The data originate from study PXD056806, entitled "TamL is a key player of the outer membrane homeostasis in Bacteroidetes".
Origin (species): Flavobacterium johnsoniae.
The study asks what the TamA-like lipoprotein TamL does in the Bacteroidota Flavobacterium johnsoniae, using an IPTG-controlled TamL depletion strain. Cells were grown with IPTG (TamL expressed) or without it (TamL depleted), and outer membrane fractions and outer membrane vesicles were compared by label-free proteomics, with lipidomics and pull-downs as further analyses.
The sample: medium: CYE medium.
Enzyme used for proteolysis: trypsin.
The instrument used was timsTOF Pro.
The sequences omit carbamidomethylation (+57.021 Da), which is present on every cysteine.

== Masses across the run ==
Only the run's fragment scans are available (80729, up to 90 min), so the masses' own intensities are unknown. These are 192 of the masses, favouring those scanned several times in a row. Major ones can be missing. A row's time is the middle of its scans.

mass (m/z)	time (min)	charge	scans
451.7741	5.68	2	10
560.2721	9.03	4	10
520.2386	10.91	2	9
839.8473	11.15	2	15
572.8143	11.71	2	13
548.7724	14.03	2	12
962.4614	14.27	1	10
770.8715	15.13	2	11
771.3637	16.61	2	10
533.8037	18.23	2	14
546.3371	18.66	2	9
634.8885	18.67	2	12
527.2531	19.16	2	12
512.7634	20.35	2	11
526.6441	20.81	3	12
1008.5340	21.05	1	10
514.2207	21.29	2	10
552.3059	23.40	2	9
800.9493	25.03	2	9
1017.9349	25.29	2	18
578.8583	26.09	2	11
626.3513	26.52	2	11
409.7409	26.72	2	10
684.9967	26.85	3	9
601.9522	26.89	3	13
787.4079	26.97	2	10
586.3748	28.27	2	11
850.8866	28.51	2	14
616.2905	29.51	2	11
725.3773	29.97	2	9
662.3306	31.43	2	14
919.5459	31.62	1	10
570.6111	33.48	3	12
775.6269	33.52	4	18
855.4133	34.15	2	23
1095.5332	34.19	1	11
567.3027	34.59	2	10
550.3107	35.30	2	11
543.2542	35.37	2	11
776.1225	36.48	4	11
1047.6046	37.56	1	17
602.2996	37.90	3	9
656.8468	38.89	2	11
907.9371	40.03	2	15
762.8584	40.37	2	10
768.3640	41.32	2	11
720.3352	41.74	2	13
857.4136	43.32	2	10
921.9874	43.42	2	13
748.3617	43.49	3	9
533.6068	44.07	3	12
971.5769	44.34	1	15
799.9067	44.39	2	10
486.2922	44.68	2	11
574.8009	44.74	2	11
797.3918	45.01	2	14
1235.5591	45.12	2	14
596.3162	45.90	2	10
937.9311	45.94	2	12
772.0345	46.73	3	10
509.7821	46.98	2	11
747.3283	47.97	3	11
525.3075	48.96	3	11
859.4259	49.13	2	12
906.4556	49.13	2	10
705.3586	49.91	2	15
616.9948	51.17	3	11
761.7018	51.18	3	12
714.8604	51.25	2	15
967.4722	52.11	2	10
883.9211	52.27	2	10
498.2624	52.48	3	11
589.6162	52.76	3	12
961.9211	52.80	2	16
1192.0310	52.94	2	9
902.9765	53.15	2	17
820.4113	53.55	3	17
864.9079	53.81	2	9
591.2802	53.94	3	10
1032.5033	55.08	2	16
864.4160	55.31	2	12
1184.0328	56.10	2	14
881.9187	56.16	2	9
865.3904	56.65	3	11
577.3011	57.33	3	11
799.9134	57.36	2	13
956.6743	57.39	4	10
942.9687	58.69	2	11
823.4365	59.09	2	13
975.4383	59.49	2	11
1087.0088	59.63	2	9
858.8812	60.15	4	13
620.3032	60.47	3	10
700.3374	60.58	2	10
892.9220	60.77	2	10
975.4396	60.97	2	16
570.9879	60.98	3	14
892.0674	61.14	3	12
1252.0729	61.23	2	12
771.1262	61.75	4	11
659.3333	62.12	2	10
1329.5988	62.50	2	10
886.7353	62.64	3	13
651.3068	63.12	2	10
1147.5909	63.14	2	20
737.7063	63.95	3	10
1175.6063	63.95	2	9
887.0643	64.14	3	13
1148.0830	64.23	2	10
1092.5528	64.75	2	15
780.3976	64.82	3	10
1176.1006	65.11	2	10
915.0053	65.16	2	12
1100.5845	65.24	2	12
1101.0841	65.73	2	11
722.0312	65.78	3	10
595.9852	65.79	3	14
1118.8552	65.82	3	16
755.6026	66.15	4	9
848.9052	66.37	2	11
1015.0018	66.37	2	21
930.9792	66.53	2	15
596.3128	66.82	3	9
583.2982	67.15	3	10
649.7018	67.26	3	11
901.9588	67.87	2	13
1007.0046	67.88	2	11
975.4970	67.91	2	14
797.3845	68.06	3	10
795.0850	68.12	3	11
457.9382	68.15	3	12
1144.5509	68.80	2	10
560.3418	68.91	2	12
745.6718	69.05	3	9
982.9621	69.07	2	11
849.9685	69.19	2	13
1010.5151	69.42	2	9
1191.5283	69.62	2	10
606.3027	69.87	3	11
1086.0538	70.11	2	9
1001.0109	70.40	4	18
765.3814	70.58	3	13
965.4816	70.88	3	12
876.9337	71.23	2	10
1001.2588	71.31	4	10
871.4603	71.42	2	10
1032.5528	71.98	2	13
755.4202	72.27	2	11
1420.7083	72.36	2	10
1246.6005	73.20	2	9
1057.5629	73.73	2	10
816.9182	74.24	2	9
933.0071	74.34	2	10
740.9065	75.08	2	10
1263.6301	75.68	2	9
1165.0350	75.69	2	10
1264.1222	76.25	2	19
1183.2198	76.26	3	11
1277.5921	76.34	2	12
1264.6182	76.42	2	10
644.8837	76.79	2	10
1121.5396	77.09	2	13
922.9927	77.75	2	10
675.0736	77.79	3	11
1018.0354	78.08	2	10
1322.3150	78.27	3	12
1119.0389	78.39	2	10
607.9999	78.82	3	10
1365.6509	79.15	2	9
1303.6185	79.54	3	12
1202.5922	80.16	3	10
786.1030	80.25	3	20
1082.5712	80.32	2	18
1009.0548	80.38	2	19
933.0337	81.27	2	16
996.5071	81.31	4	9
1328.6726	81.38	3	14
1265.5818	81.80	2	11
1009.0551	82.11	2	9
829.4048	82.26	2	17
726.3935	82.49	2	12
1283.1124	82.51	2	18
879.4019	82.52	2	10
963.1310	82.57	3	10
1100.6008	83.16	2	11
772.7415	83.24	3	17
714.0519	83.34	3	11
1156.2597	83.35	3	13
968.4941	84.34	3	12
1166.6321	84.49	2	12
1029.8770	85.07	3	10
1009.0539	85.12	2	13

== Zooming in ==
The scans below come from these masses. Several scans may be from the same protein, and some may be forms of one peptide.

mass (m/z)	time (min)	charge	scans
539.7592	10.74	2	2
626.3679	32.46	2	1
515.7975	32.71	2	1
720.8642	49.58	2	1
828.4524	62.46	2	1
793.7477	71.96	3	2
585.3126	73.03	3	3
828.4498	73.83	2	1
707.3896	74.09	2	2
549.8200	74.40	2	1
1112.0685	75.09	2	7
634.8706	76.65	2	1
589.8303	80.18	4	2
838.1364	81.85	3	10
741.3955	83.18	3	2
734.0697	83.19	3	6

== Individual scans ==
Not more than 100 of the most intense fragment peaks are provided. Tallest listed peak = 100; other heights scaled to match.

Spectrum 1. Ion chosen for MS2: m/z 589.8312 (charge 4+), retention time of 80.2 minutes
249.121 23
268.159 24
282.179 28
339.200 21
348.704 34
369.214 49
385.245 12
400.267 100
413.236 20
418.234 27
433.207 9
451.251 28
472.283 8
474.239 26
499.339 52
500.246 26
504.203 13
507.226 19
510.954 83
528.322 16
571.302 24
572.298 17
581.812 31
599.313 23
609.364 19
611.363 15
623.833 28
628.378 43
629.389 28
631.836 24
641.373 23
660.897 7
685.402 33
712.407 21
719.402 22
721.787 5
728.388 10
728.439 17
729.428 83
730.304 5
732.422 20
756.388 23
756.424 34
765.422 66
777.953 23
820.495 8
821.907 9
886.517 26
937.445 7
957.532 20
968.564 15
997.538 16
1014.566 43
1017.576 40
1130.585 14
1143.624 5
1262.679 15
Best match: LDFPVLAAPAVTFGDITEVPKR
Probability correct: 99%
Annotation:
- y3, 400.27
- y6, 729.43
- y14^2+, 765.42
- y4, 499.34
- int. PAVT, 369.21
- y9, 1014.57
- y5, 628.38
- b7, 756.42
- b6, 685.40
- y11^2+, 631.84
- y6-17, 712.41
- int. APAV, 339.20
- y8, 957.53
- b5, 572.30
- a7, 728.44
- y9-17, 997.54
- y11, 1262.68
- y5-17, 611.36
- int. FGDI, 433.21
- y10-18, 1143.62

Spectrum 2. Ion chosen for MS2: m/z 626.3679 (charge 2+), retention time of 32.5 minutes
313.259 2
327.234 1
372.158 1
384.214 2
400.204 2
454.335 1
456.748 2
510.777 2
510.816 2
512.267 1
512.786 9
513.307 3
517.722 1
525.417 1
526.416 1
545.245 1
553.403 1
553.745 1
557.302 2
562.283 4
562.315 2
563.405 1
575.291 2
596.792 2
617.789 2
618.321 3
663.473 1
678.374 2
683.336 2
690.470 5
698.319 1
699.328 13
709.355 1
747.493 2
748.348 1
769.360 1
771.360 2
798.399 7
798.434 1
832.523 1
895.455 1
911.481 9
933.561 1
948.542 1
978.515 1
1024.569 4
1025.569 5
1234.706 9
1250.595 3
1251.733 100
Best match: KVLLVHGWSGR
Probability correct: 99%
Annotation:
- precursor, 1251.73
- y6, 699.33
- y9^2+, 512.79
- y8, 911.48
- y7, 798.40
- b6, 690.47
- y9 isotope, 1025.57
- y9, 1024.57
- y5, 562.28
- b7, 747.49
- y10^2+, 562.32
- a3, 313.26
- b5, 553.40
- b4, 454.34
- y5-17, 545.25
- b8, 933.56

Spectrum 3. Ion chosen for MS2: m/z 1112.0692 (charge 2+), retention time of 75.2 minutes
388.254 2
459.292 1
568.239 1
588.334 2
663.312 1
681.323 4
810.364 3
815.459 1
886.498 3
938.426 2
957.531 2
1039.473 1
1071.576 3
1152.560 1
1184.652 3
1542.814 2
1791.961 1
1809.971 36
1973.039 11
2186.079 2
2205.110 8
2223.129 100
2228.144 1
Best match: YSYPGIEQTLNAANLEAAVAK
Probability correct: 99%
Annotation:
- precursor, 2223.13
- y18, 1809.97
- y19, 1973.04
- b6, 681.32
- y11, 1071.58
- b7, 810.36
- y9, 886.50
- y12, 1184.65
- y6, 588.33
- b8, 938.43
- y10, 957.53
- y15, 1542.81
- y4, 388.25
- y8, 815.46
- b10, 1152.56
- b6-18, 663.31
- b5, 568.24
- y5, 459.29
- b9, 1039.47
- y18-18, 1791.96

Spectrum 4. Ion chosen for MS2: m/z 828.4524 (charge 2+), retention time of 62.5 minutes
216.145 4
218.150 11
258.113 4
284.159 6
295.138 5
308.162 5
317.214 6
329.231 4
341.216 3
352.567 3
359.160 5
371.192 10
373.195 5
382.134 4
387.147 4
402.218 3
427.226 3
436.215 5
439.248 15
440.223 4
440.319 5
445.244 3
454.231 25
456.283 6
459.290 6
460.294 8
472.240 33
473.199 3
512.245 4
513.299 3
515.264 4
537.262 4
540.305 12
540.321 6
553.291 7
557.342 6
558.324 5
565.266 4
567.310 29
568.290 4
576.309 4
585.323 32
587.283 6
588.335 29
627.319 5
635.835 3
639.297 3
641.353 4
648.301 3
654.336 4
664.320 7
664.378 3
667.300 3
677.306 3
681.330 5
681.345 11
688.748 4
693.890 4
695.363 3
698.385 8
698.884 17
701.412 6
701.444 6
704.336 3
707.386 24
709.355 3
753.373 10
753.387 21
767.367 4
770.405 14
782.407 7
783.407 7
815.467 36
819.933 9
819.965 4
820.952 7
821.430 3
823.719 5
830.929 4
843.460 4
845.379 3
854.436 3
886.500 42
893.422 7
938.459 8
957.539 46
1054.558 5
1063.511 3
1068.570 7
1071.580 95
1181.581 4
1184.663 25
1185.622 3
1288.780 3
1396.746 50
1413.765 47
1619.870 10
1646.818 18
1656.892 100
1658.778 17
Relative to scan 3, the neutral mass is about 567.23 Da lighter. The peaks in common include that scan's y5, y6, y8, y9, y10, y11 and y12. Moved by the same mass: scan 3's b8 to 371.19 (b3 here), b9 to 472.24 (b4 here), b10 to 585.32 (b5 here).
Best match: IEQTLNAANLEAAVAK
Probability correct: 99%
Annotation:
- y11, 1071.58
- y14-17, 1396.75
- y14, 1413.77
- y10, 957.54
- y9, 886.50
- y8, 815.47
- b4, 472.24
- b5, 585.32
- b5-18, 567.31
- y6, 588.34
- b4-18, 454.23
- y12, 1184.66
- y14^2+, 707.39
- b7, 770.41
- y2, 218.15
- b7-17, 753.37
- b3, 371.19
- precursor-17^2+, 819.93
- b9-17, 938.46
- y14-18^2+, 698.39
- b10, 1068.57
- y5, 459.29
- y7, 701.41
- y3, 317.21
- y11-17, 1054.56

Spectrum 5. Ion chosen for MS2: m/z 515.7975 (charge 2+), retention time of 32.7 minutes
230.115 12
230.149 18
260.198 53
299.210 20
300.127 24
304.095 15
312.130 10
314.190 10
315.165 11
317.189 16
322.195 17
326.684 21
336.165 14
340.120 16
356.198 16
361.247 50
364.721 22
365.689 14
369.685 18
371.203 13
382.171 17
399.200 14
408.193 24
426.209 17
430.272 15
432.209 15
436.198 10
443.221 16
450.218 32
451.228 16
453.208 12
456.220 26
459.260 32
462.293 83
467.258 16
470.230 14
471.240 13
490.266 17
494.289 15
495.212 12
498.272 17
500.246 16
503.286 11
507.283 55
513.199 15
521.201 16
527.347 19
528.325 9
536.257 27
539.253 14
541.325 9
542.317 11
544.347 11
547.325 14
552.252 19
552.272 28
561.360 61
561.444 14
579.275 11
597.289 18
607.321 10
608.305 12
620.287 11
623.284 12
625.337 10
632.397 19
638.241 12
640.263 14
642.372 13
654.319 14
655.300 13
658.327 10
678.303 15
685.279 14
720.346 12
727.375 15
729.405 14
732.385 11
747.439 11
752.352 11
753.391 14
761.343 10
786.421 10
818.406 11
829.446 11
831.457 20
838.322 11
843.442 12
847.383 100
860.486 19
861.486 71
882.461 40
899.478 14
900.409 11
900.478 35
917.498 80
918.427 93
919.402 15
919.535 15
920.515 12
Best match: LGNNAVTTKL
Probability correct: 99%
Annotation:
- y4, 462.29
- y9, 917.50
- y5, 561.36
- precursor-17^2+, 507.28
- y2, 260.20
- y3, 361.25
- b9-17, 882.46
- y9-17, 900.48
- y9^2+, 459.26
- b6-17, 552.27
- y7-18^2+, 364.72
- y6, 632.40
- y8, 860.49
- b4-17, 382.17
- b4, 399.20
- y7-17, 729.41
- b8-18, 753.39
- b5, 470.23
- b9, 899.48
- a4, 371.20
- y8-17, 843.44
- b5-17, 453.21

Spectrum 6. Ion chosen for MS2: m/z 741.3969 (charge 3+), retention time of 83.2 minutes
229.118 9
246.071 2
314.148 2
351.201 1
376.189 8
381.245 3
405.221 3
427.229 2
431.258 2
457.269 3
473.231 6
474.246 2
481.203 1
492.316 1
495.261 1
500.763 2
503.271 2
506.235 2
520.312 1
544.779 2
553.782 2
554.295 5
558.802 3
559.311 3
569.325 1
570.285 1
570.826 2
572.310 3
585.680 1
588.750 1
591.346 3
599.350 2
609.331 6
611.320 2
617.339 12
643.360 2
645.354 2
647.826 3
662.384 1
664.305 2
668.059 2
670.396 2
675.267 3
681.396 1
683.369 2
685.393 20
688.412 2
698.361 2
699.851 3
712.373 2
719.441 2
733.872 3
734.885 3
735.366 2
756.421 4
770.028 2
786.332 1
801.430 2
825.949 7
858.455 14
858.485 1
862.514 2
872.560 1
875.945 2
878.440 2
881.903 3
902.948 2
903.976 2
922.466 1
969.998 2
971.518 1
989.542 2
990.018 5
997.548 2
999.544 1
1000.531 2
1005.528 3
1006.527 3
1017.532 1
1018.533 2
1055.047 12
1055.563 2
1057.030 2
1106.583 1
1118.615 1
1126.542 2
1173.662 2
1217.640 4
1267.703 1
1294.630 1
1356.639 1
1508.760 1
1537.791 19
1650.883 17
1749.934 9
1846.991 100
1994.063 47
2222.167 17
Best match: unassigned

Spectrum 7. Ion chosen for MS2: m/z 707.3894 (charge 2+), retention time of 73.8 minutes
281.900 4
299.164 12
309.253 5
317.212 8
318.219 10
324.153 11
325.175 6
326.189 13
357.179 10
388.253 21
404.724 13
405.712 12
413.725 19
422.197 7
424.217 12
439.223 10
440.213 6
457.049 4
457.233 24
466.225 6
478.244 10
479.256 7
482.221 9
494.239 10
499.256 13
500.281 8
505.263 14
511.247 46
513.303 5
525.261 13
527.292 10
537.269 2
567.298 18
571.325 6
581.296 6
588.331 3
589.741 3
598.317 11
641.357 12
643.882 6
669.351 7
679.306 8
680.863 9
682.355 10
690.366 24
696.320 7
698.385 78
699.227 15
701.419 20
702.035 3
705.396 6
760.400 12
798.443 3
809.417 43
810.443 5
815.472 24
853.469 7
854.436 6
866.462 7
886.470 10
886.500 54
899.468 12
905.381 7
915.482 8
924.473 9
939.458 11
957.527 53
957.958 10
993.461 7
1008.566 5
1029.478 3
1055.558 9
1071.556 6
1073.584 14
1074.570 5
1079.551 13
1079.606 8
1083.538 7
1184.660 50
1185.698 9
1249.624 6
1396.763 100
Compared with scan 4, the neutral mass is about 242.13 Da lighter. Shared peaks include scan 4's y6, y7, y8, y9, y10 and y12.
Best match: QTLNAANLEAAVAK
Probability correct: 99%
Annotation:
- precursor-18^2+, 698.39
- y9, 886.50
- y10, 957.53
- y12, 1184.66
- b5-17, 511.25
- b8-17, 809.42
- b4, 457.23
- y8, 815.47
- y4, 388.25
- y7, 701.42
- b11-18, 1079.55
- b4-18, 439.22
- y11-18^2+, 527.29
- b7-17, 696.32
- b6-18, 581.30
- b4-17, 440.21
- y8-17, 798.44
- y6, 588.33

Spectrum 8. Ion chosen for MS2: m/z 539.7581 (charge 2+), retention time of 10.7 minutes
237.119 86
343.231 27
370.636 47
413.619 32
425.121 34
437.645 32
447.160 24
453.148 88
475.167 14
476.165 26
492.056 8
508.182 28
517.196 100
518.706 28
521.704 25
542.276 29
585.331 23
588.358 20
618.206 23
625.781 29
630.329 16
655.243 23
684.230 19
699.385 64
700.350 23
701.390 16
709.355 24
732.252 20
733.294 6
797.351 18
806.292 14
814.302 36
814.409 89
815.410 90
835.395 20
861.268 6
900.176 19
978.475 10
Best match: TYDNQNPVK
Probability correct: 90%
Annotation:
- y7 isotope, 815.41
- y7, 814.41
- a2, 237.12
- y6, 699.39
- y3, 343.23
- y5, 585.33

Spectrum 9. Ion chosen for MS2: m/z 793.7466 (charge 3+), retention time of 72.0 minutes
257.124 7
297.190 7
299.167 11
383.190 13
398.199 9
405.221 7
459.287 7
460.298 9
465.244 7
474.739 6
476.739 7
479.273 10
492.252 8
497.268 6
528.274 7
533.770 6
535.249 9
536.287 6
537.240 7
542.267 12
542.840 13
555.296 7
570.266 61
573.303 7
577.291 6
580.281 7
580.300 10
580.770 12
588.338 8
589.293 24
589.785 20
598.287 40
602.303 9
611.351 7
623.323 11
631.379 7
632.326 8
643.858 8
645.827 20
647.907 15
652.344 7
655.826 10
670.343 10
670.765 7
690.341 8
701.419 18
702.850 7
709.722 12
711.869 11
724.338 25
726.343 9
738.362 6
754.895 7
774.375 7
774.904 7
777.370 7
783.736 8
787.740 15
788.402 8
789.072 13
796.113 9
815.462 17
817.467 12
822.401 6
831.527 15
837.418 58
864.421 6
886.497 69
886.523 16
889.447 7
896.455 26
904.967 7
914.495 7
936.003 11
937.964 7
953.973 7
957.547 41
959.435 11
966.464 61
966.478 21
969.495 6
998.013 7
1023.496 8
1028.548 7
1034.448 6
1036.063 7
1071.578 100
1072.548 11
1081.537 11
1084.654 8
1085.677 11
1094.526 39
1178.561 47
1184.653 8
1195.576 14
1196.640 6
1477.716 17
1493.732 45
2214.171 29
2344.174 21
Compared with scan 3, this peptide measures about 156.09 Da heavier. The peaks in common include that scan's y5, y6, y8, y9, y10, y11 and y12. Moved by the same mass: that scan's b5 to 724.34 (b6 here), b6 to 837.42 (b7 here), b7 to 966.46 (b8 here), b8 to 1094.53 (b9 here), b9 to 1195.58 (b10 here).
Best match: RYSYPGIEQTLNAANLEAAVAK
Probability correct: 99%
Annotation:
- y11, 1071.58
- y9, 886.50
- b4, 570.27
- b8, 966.46
- b7, 837.42
- b10-17, 1178.56
- b13, 1493.73
- y10, 957.55
- b10^2+, 598.29
- b9, 1094.53
- b16^2+, 896.46
- b6, 724.34
- b10-18^2+, 589.29
- b11-18^2+, 645.83
- b10-17^2+, 589.79
- y7, 701.42
- y8, 815.46
- precursor-18^3+, 787.74
- b10, 1195.58
- a4, 542.27
- b20^2+, 1081.54
- b20-18^2+, 1072.55
- y10^2+, 479.27
- y6, 588.34
- y12, 1184.65
- b19-17^2+, 1023.50
- b12-18^2+, 702.85
- y5, 459.29
- b14-17^2+, 774.38
- int. NAA, 257.12
- y11^2+, 536.29
- b13-18^2+, 738.36
- b8-18^2+, 474.74

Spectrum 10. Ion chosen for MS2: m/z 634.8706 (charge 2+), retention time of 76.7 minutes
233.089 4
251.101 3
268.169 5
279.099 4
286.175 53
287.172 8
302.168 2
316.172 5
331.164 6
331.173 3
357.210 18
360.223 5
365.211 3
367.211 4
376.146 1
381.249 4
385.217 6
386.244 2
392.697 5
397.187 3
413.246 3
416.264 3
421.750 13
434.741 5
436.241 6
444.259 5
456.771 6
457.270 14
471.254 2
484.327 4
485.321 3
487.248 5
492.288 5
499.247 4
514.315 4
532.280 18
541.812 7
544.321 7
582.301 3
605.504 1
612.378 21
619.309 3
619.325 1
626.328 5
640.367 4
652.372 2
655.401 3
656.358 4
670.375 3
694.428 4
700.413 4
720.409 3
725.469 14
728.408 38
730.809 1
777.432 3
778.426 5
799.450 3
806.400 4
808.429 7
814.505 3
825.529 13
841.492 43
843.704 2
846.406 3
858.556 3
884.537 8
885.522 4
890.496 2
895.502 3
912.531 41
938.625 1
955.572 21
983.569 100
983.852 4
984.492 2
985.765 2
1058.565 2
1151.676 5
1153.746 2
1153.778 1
Best match: RLDFPVLAAPAV
Probability correct: 99%
Annotation:
- b9, 983.57
- y3, 286.18
- b7, 841.49
- b8, 912.53
- b6, 728.41
- a9, 955.57
- y4, 357.21
- b4, 532.28
- y9, 884.54
- b3, 385.22
- b8^2+, 456.77
- b11, 1151.68
- b9^2+, 492.29
- int. PVLA, 381.25
- a6, 700.41
- b3-18, 367.21
- b8-17, 895.50

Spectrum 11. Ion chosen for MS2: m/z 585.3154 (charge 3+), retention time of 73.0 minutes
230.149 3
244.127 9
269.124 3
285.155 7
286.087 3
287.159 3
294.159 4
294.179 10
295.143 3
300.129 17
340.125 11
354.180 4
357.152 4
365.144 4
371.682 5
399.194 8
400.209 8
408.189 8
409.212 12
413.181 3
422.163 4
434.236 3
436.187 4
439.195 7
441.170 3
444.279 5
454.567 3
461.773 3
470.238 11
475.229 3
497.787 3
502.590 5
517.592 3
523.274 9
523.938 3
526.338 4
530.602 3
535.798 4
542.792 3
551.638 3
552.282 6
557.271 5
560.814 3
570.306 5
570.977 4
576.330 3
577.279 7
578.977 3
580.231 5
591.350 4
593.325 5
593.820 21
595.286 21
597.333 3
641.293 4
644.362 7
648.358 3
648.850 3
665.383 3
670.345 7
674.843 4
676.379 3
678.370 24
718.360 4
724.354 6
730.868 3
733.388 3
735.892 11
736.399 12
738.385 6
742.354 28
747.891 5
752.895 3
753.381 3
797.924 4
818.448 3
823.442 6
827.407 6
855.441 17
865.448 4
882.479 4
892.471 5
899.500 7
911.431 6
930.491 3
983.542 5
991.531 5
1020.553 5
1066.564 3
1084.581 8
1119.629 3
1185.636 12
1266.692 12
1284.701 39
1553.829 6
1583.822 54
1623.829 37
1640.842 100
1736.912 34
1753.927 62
Relative to scan 5, the neutral mass is about 723.34 Da heavier. The peaks in common include that scan's b4 and b5. Shifted by that mass: scan 5's y2 to 983.54 (y7 here), y3 to 1084.58 (y8 here), y4 to 1185.64 (y9 here), y5 to 1284.70 (y10 here), y8 to 1583.82 (y13 here).
Best match: LGNNAVTTKLFWDKF
Probability correct: 99%
Annotation:
- y14, 1640.84
- precursor, 1753.93
- y13, 1583.82
- y10, 1284.70
- y14-17, 1623.83
- y5, 742.35
- y11^2+, 678.37
- y4, 595.29
- y6, 855.44
- int. NNA, 300.13
- y3, 409.21
- y9, 1185.64
- y10-18, 1266.69
- b5, 470.24
- y2, 294.18
- int. DK, 244.13
- b4, 399.19
- y8, 1084.58
- b9, 899.50
- y4-18, 577.28
- b7, 670.35
- b3, 285.16
- y5-18, 724.35
- b6-17, 552.28
- int. TTKL, 444.28
- y9^2+, 593.33
- y5^2+, 371.68
- y7, 983.54
- int. GNNA, 357.15
- b9-17, 882.48
- b10-18^2+, 497.79
- y8-18, 1066.56
- y8^2+, 542.79
- int. TK, 230.15
- b8-18, 753.38
- b13^2+, 730.87

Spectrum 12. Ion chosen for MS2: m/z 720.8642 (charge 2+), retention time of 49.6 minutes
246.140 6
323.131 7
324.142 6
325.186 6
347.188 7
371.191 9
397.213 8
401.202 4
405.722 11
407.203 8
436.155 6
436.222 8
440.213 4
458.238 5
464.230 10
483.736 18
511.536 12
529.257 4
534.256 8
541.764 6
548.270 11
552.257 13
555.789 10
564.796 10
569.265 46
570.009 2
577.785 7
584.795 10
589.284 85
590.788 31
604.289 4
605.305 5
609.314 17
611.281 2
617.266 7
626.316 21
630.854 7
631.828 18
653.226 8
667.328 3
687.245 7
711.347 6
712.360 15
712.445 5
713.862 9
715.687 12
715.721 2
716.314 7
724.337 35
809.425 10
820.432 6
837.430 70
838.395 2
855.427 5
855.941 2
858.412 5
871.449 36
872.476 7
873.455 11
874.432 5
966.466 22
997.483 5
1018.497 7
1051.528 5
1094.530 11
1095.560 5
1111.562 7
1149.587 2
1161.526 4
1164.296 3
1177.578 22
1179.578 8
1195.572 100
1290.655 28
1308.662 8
Relative to scan 9, this peptide measures about 938.50 Da lighter. Recurring here: that scan's b6, b7, b8, b9 and b10.
Best match: RYSYPGIEQTLN
Probability correct: 99%
Annotation:
- b10, 1195.57
- b10-18^2+, 589.28
- b7, 837.43
- y8, 871.45
- b6, 724.34
- b11-18, 1290.66
- b8, 966.47
- b10-18, 1177.58
- int. PGIEQT, 626.32
- b8^2+, 483.74
- precursor-17^2+, 712.36
- b4-18, 552.26
- b9, 1094.53
- a7, 809.43
- int. IEQ, 371.19
- b11, 1308.66
- b3, 407.20
- y3, 347.19
- y2, 246.14
- y5, 604.29
- b5, 667.33

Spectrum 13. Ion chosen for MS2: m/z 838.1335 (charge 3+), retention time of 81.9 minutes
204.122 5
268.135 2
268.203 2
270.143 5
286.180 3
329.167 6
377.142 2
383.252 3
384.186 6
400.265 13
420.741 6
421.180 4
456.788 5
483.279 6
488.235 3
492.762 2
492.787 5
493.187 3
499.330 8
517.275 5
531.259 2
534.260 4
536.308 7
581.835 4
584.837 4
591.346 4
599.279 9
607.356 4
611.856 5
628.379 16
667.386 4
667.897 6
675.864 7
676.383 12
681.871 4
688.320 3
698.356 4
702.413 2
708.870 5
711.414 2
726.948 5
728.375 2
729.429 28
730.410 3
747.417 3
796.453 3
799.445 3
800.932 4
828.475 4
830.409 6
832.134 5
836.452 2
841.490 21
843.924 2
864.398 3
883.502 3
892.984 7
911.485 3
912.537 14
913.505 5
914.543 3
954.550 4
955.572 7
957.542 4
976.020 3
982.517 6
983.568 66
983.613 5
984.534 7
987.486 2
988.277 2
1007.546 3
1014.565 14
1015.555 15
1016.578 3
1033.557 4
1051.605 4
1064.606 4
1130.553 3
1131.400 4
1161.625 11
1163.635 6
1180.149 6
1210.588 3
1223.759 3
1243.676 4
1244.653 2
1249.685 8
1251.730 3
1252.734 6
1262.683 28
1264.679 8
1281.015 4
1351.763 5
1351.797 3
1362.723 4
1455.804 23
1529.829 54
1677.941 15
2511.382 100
Compared with scan 1, this peptide measures about 156.08 Da heavier. Shared peaks include scan 1's y3, y4, y5, y6, y8, y9 and y11. Shifted by that mass: scan 1's b6 to 841.49 (b7 here).
Best match: RLDFPVLAAPAVTFGDITEVPKR
Probability correct: 99%
Annotation:
- b9, 983.57
- y14, 1529.83
- y11, 1262.68
- y6, 729.43
- b7, 841.49
- y5, 628.38
- b8, 912.54
- y9, 1014.57
- y3, 400.27
- b13^2+, 676.38
- y10, 1161.63
- y4, 499.33
- y17^2+, 892.98
- a9, 955.57
- b9-18^2+, 483.28
- precursor-18^3+, 832.13
- b13, 1351.76
- y20^2+, 1064.61
- b13-18^2+, 667.39
- y15^2+, 800.93
- y8, 957.54
- b17-18^2+, 883.50
- b19^2+, 1007.55
- y11-18, 1244.65
- y6-18, 711.41
- y16^2+, 836.45

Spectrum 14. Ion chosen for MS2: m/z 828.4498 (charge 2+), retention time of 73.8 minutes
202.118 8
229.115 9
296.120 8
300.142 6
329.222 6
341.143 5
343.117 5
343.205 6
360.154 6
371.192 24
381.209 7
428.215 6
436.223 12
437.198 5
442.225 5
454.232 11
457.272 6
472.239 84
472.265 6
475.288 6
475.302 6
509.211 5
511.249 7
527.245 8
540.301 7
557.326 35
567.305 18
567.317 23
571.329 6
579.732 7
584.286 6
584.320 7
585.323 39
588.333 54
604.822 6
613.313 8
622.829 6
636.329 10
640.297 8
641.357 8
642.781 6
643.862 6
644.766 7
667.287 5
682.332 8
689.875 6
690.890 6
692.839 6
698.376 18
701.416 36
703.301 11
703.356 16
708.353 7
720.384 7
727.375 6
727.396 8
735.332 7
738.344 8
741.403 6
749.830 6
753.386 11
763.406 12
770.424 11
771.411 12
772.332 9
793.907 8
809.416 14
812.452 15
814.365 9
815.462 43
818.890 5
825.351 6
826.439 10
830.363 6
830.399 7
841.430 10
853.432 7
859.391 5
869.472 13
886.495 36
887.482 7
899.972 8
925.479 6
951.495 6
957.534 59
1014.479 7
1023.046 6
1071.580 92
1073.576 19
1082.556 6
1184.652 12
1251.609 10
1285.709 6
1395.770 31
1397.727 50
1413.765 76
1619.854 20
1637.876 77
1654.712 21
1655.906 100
The same precursor as scan 4, but 11 min later. Recurring here: that scan's y6, y7, y8, y9, y10, y11, y12 and y14.
Best match: IEQTLNAANLEAAVAK
Probability correct: 99%
Annotation:
- y11, 1071.58
- b4, 472.24
- y14, 1413.77
- y10, 957.53
- y6, 588.33
- y8, 815.46
- b5, 585.32
- y7, 701.42
- y9, 886.50
- a5, 557.33
- b3, 371.19
- b5-18, 567.32
- y14-18^2+, 698.38
- y9-17, 869.47
- y12, 1184.65
- b4-18, 454.23
- b12-17, 1251.61
- b8, 841.43
- b6-17, 682.33
- y12-17^2+, 584.32
- y13, 1285.71
- int. ANLE, 428.22

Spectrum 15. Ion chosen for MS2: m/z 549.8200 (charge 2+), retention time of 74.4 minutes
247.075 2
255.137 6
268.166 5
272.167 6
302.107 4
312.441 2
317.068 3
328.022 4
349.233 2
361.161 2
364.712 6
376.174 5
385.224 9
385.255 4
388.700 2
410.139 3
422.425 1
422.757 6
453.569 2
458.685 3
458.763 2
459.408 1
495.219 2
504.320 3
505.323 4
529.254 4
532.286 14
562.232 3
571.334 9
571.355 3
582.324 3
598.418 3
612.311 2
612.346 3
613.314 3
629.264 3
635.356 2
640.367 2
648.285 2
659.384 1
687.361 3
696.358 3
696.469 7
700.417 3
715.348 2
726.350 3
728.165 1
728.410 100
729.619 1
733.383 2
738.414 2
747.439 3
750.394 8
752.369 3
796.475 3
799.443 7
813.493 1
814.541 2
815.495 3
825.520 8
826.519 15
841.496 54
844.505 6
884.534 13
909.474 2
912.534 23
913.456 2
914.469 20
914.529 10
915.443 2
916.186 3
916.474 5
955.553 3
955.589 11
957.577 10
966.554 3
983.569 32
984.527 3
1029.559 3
Against scan 10, the neutral mass is about 170.10 Da lighter. Recurring here: that scan's b3, b4, b6, b7, b8 and b9.
Best match: RLDFPVLAAP
Probability correct: 95%
Annotation:
- b6, 728.41
- b7, 841.50
- b9, 983.57
- b8, 912.53
- b4, 532.29
- a8, 884.53
- b3, 385.22
- b6^2+, 364.71
- a6, 700.42
- b9-17, 966.55
- b5-17, 612.31

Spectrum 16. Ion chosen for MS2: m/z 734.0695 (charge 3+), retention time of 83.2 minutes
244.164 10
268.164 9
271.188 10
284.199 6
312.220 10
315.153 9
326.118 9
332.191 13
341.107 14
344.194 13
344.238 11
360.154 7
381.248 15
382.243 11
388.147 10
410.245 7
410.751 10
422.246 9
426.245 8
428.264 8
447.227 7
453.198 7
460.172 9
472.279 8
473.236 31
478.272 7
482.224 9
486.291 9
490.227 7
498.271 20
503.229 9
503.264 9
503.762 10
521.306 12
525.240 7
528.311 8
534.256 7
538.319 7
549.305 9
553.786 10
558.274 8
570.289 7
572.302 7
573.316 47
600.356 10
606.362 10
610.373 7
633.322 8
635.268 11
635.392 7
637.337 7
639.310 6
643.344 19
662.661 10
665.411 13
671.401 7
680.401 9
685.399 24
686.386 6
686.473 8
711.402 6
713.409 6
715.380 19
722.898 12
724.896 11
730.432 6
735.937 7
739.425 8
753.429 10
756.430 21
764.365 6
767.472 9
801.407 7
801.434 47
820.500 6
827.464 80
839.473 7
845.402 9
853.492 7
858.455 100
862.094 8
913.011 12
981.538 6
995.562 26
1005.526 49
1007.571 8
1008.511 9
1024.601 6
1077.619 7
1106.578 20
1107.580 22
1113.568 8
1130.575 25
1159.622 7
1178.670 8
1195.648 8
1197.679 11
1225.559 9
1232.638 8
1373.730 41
Against scan 1, the neutral mass is about 156.11 Da lighter. The peaks in common include that scan's b5, b6 and b7. Shifted by that mass: scan 1's y3 to 244.16 (y2 here), y5 to 472.28 (y4 here), y6 to 573.32 (y5 here), y8 to 801.43 (y7 here), y9 to 858.46 (y8 here).
Best match: LDFPVLAAPAVTFGDITEVPK
Probability correct: 99%
Annotation:
- y8, 858.46
- b8, 827.46
- y9, 1005.53
- y7, 801.43
- y5, 573.32
- y13, 1373.73
- b4, 473.24
- b10, 995.56
- b6, 685.40
- y10 isotope, 1107.58
- b7, 756.43
- y10, 1106.58
- int. PVLA, 381.25
- int. FPV, 344.19
- y18^2+, 913.01
- y14^2+, 722.90
- y10^2+, 553.79
- y9^2+ isotope, 503.76
- y2, 244.16
- int. PAV, 268.16
- y9^2+, 503.26
- y4, 472.28
- b12, 1195.65
- int. DFP, 360.15
- b5, 572.30
- int. VLA, 284.20

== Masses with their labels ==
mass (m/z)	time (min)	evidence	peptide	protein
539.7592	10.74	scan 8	TYDNQNPVK	Lipoprotein (A0A1M5JPG0)
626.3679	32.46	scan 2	KVLLVHGWSGR	Hydrolase or acyltransferase (Alpha/beta hydrolase superfamily)-like protein (A5FGA9)
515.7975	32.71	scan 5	LGNNAVTTKL	RagB/SusD domain protein (A5FMX2)
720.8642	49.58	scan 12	RYSYPGIEQTLN	RagB/SusD domain protein (A5FMX2)
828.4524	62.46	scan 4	IEQTLNAANLEAAVAK	RagB/SusD domain protein (A5FMX2)
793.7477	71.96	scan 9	RYSYPGIEQTLNAANLEAAVAK	RagB/SusD domain protein (A5FMX2)
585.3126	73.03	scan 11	LGNNAVTTKLFWDKF	RagB/SusD domain protein (A5FMX2)
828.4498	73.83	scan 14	IEQTLNAANLEAAVAK	RagB/SusD domain protein (A5FMX2)
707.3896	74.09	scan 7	QTLNAANLEAAVAK	RagB/SusD domain protein (A5FMX2)
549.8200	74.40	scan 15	RLDFPVLAAP	RagB/SusD domain protein (A5FMX2)
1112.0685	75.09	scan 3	YSYPGIEQTLNAANLEAAVAK	RagB/SusD domain protein (A5FMX2)
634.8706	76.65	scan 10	RLDFPVLAAPAV	RagB/SusD domain protein (A5FMX2)
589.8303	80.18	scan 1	LDFPVLAAPAVTFGDITEVPKR	RagB/SusD domain protein (A5FMX2)
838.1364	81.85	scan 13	RLDFPVLAAPAVTFGDITEVPKR	RagB/SusD domain protein (A5FMX2)
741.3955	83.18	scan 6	unassigned	-
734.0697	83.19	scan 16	LDFPVLAAPAVTFGDITEVPK	RagB/SusD domain protein (A5FMX2)

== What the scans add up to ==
- Scans 1, 3, 4, 5, 7, 9, 10, 11, 12, 13, 14, 15 and 16: 12 peptides of RagB/SusD domain protein (Fjoh_0404, A5FMX2). These scans cover residues 430-488 of its 488 residues.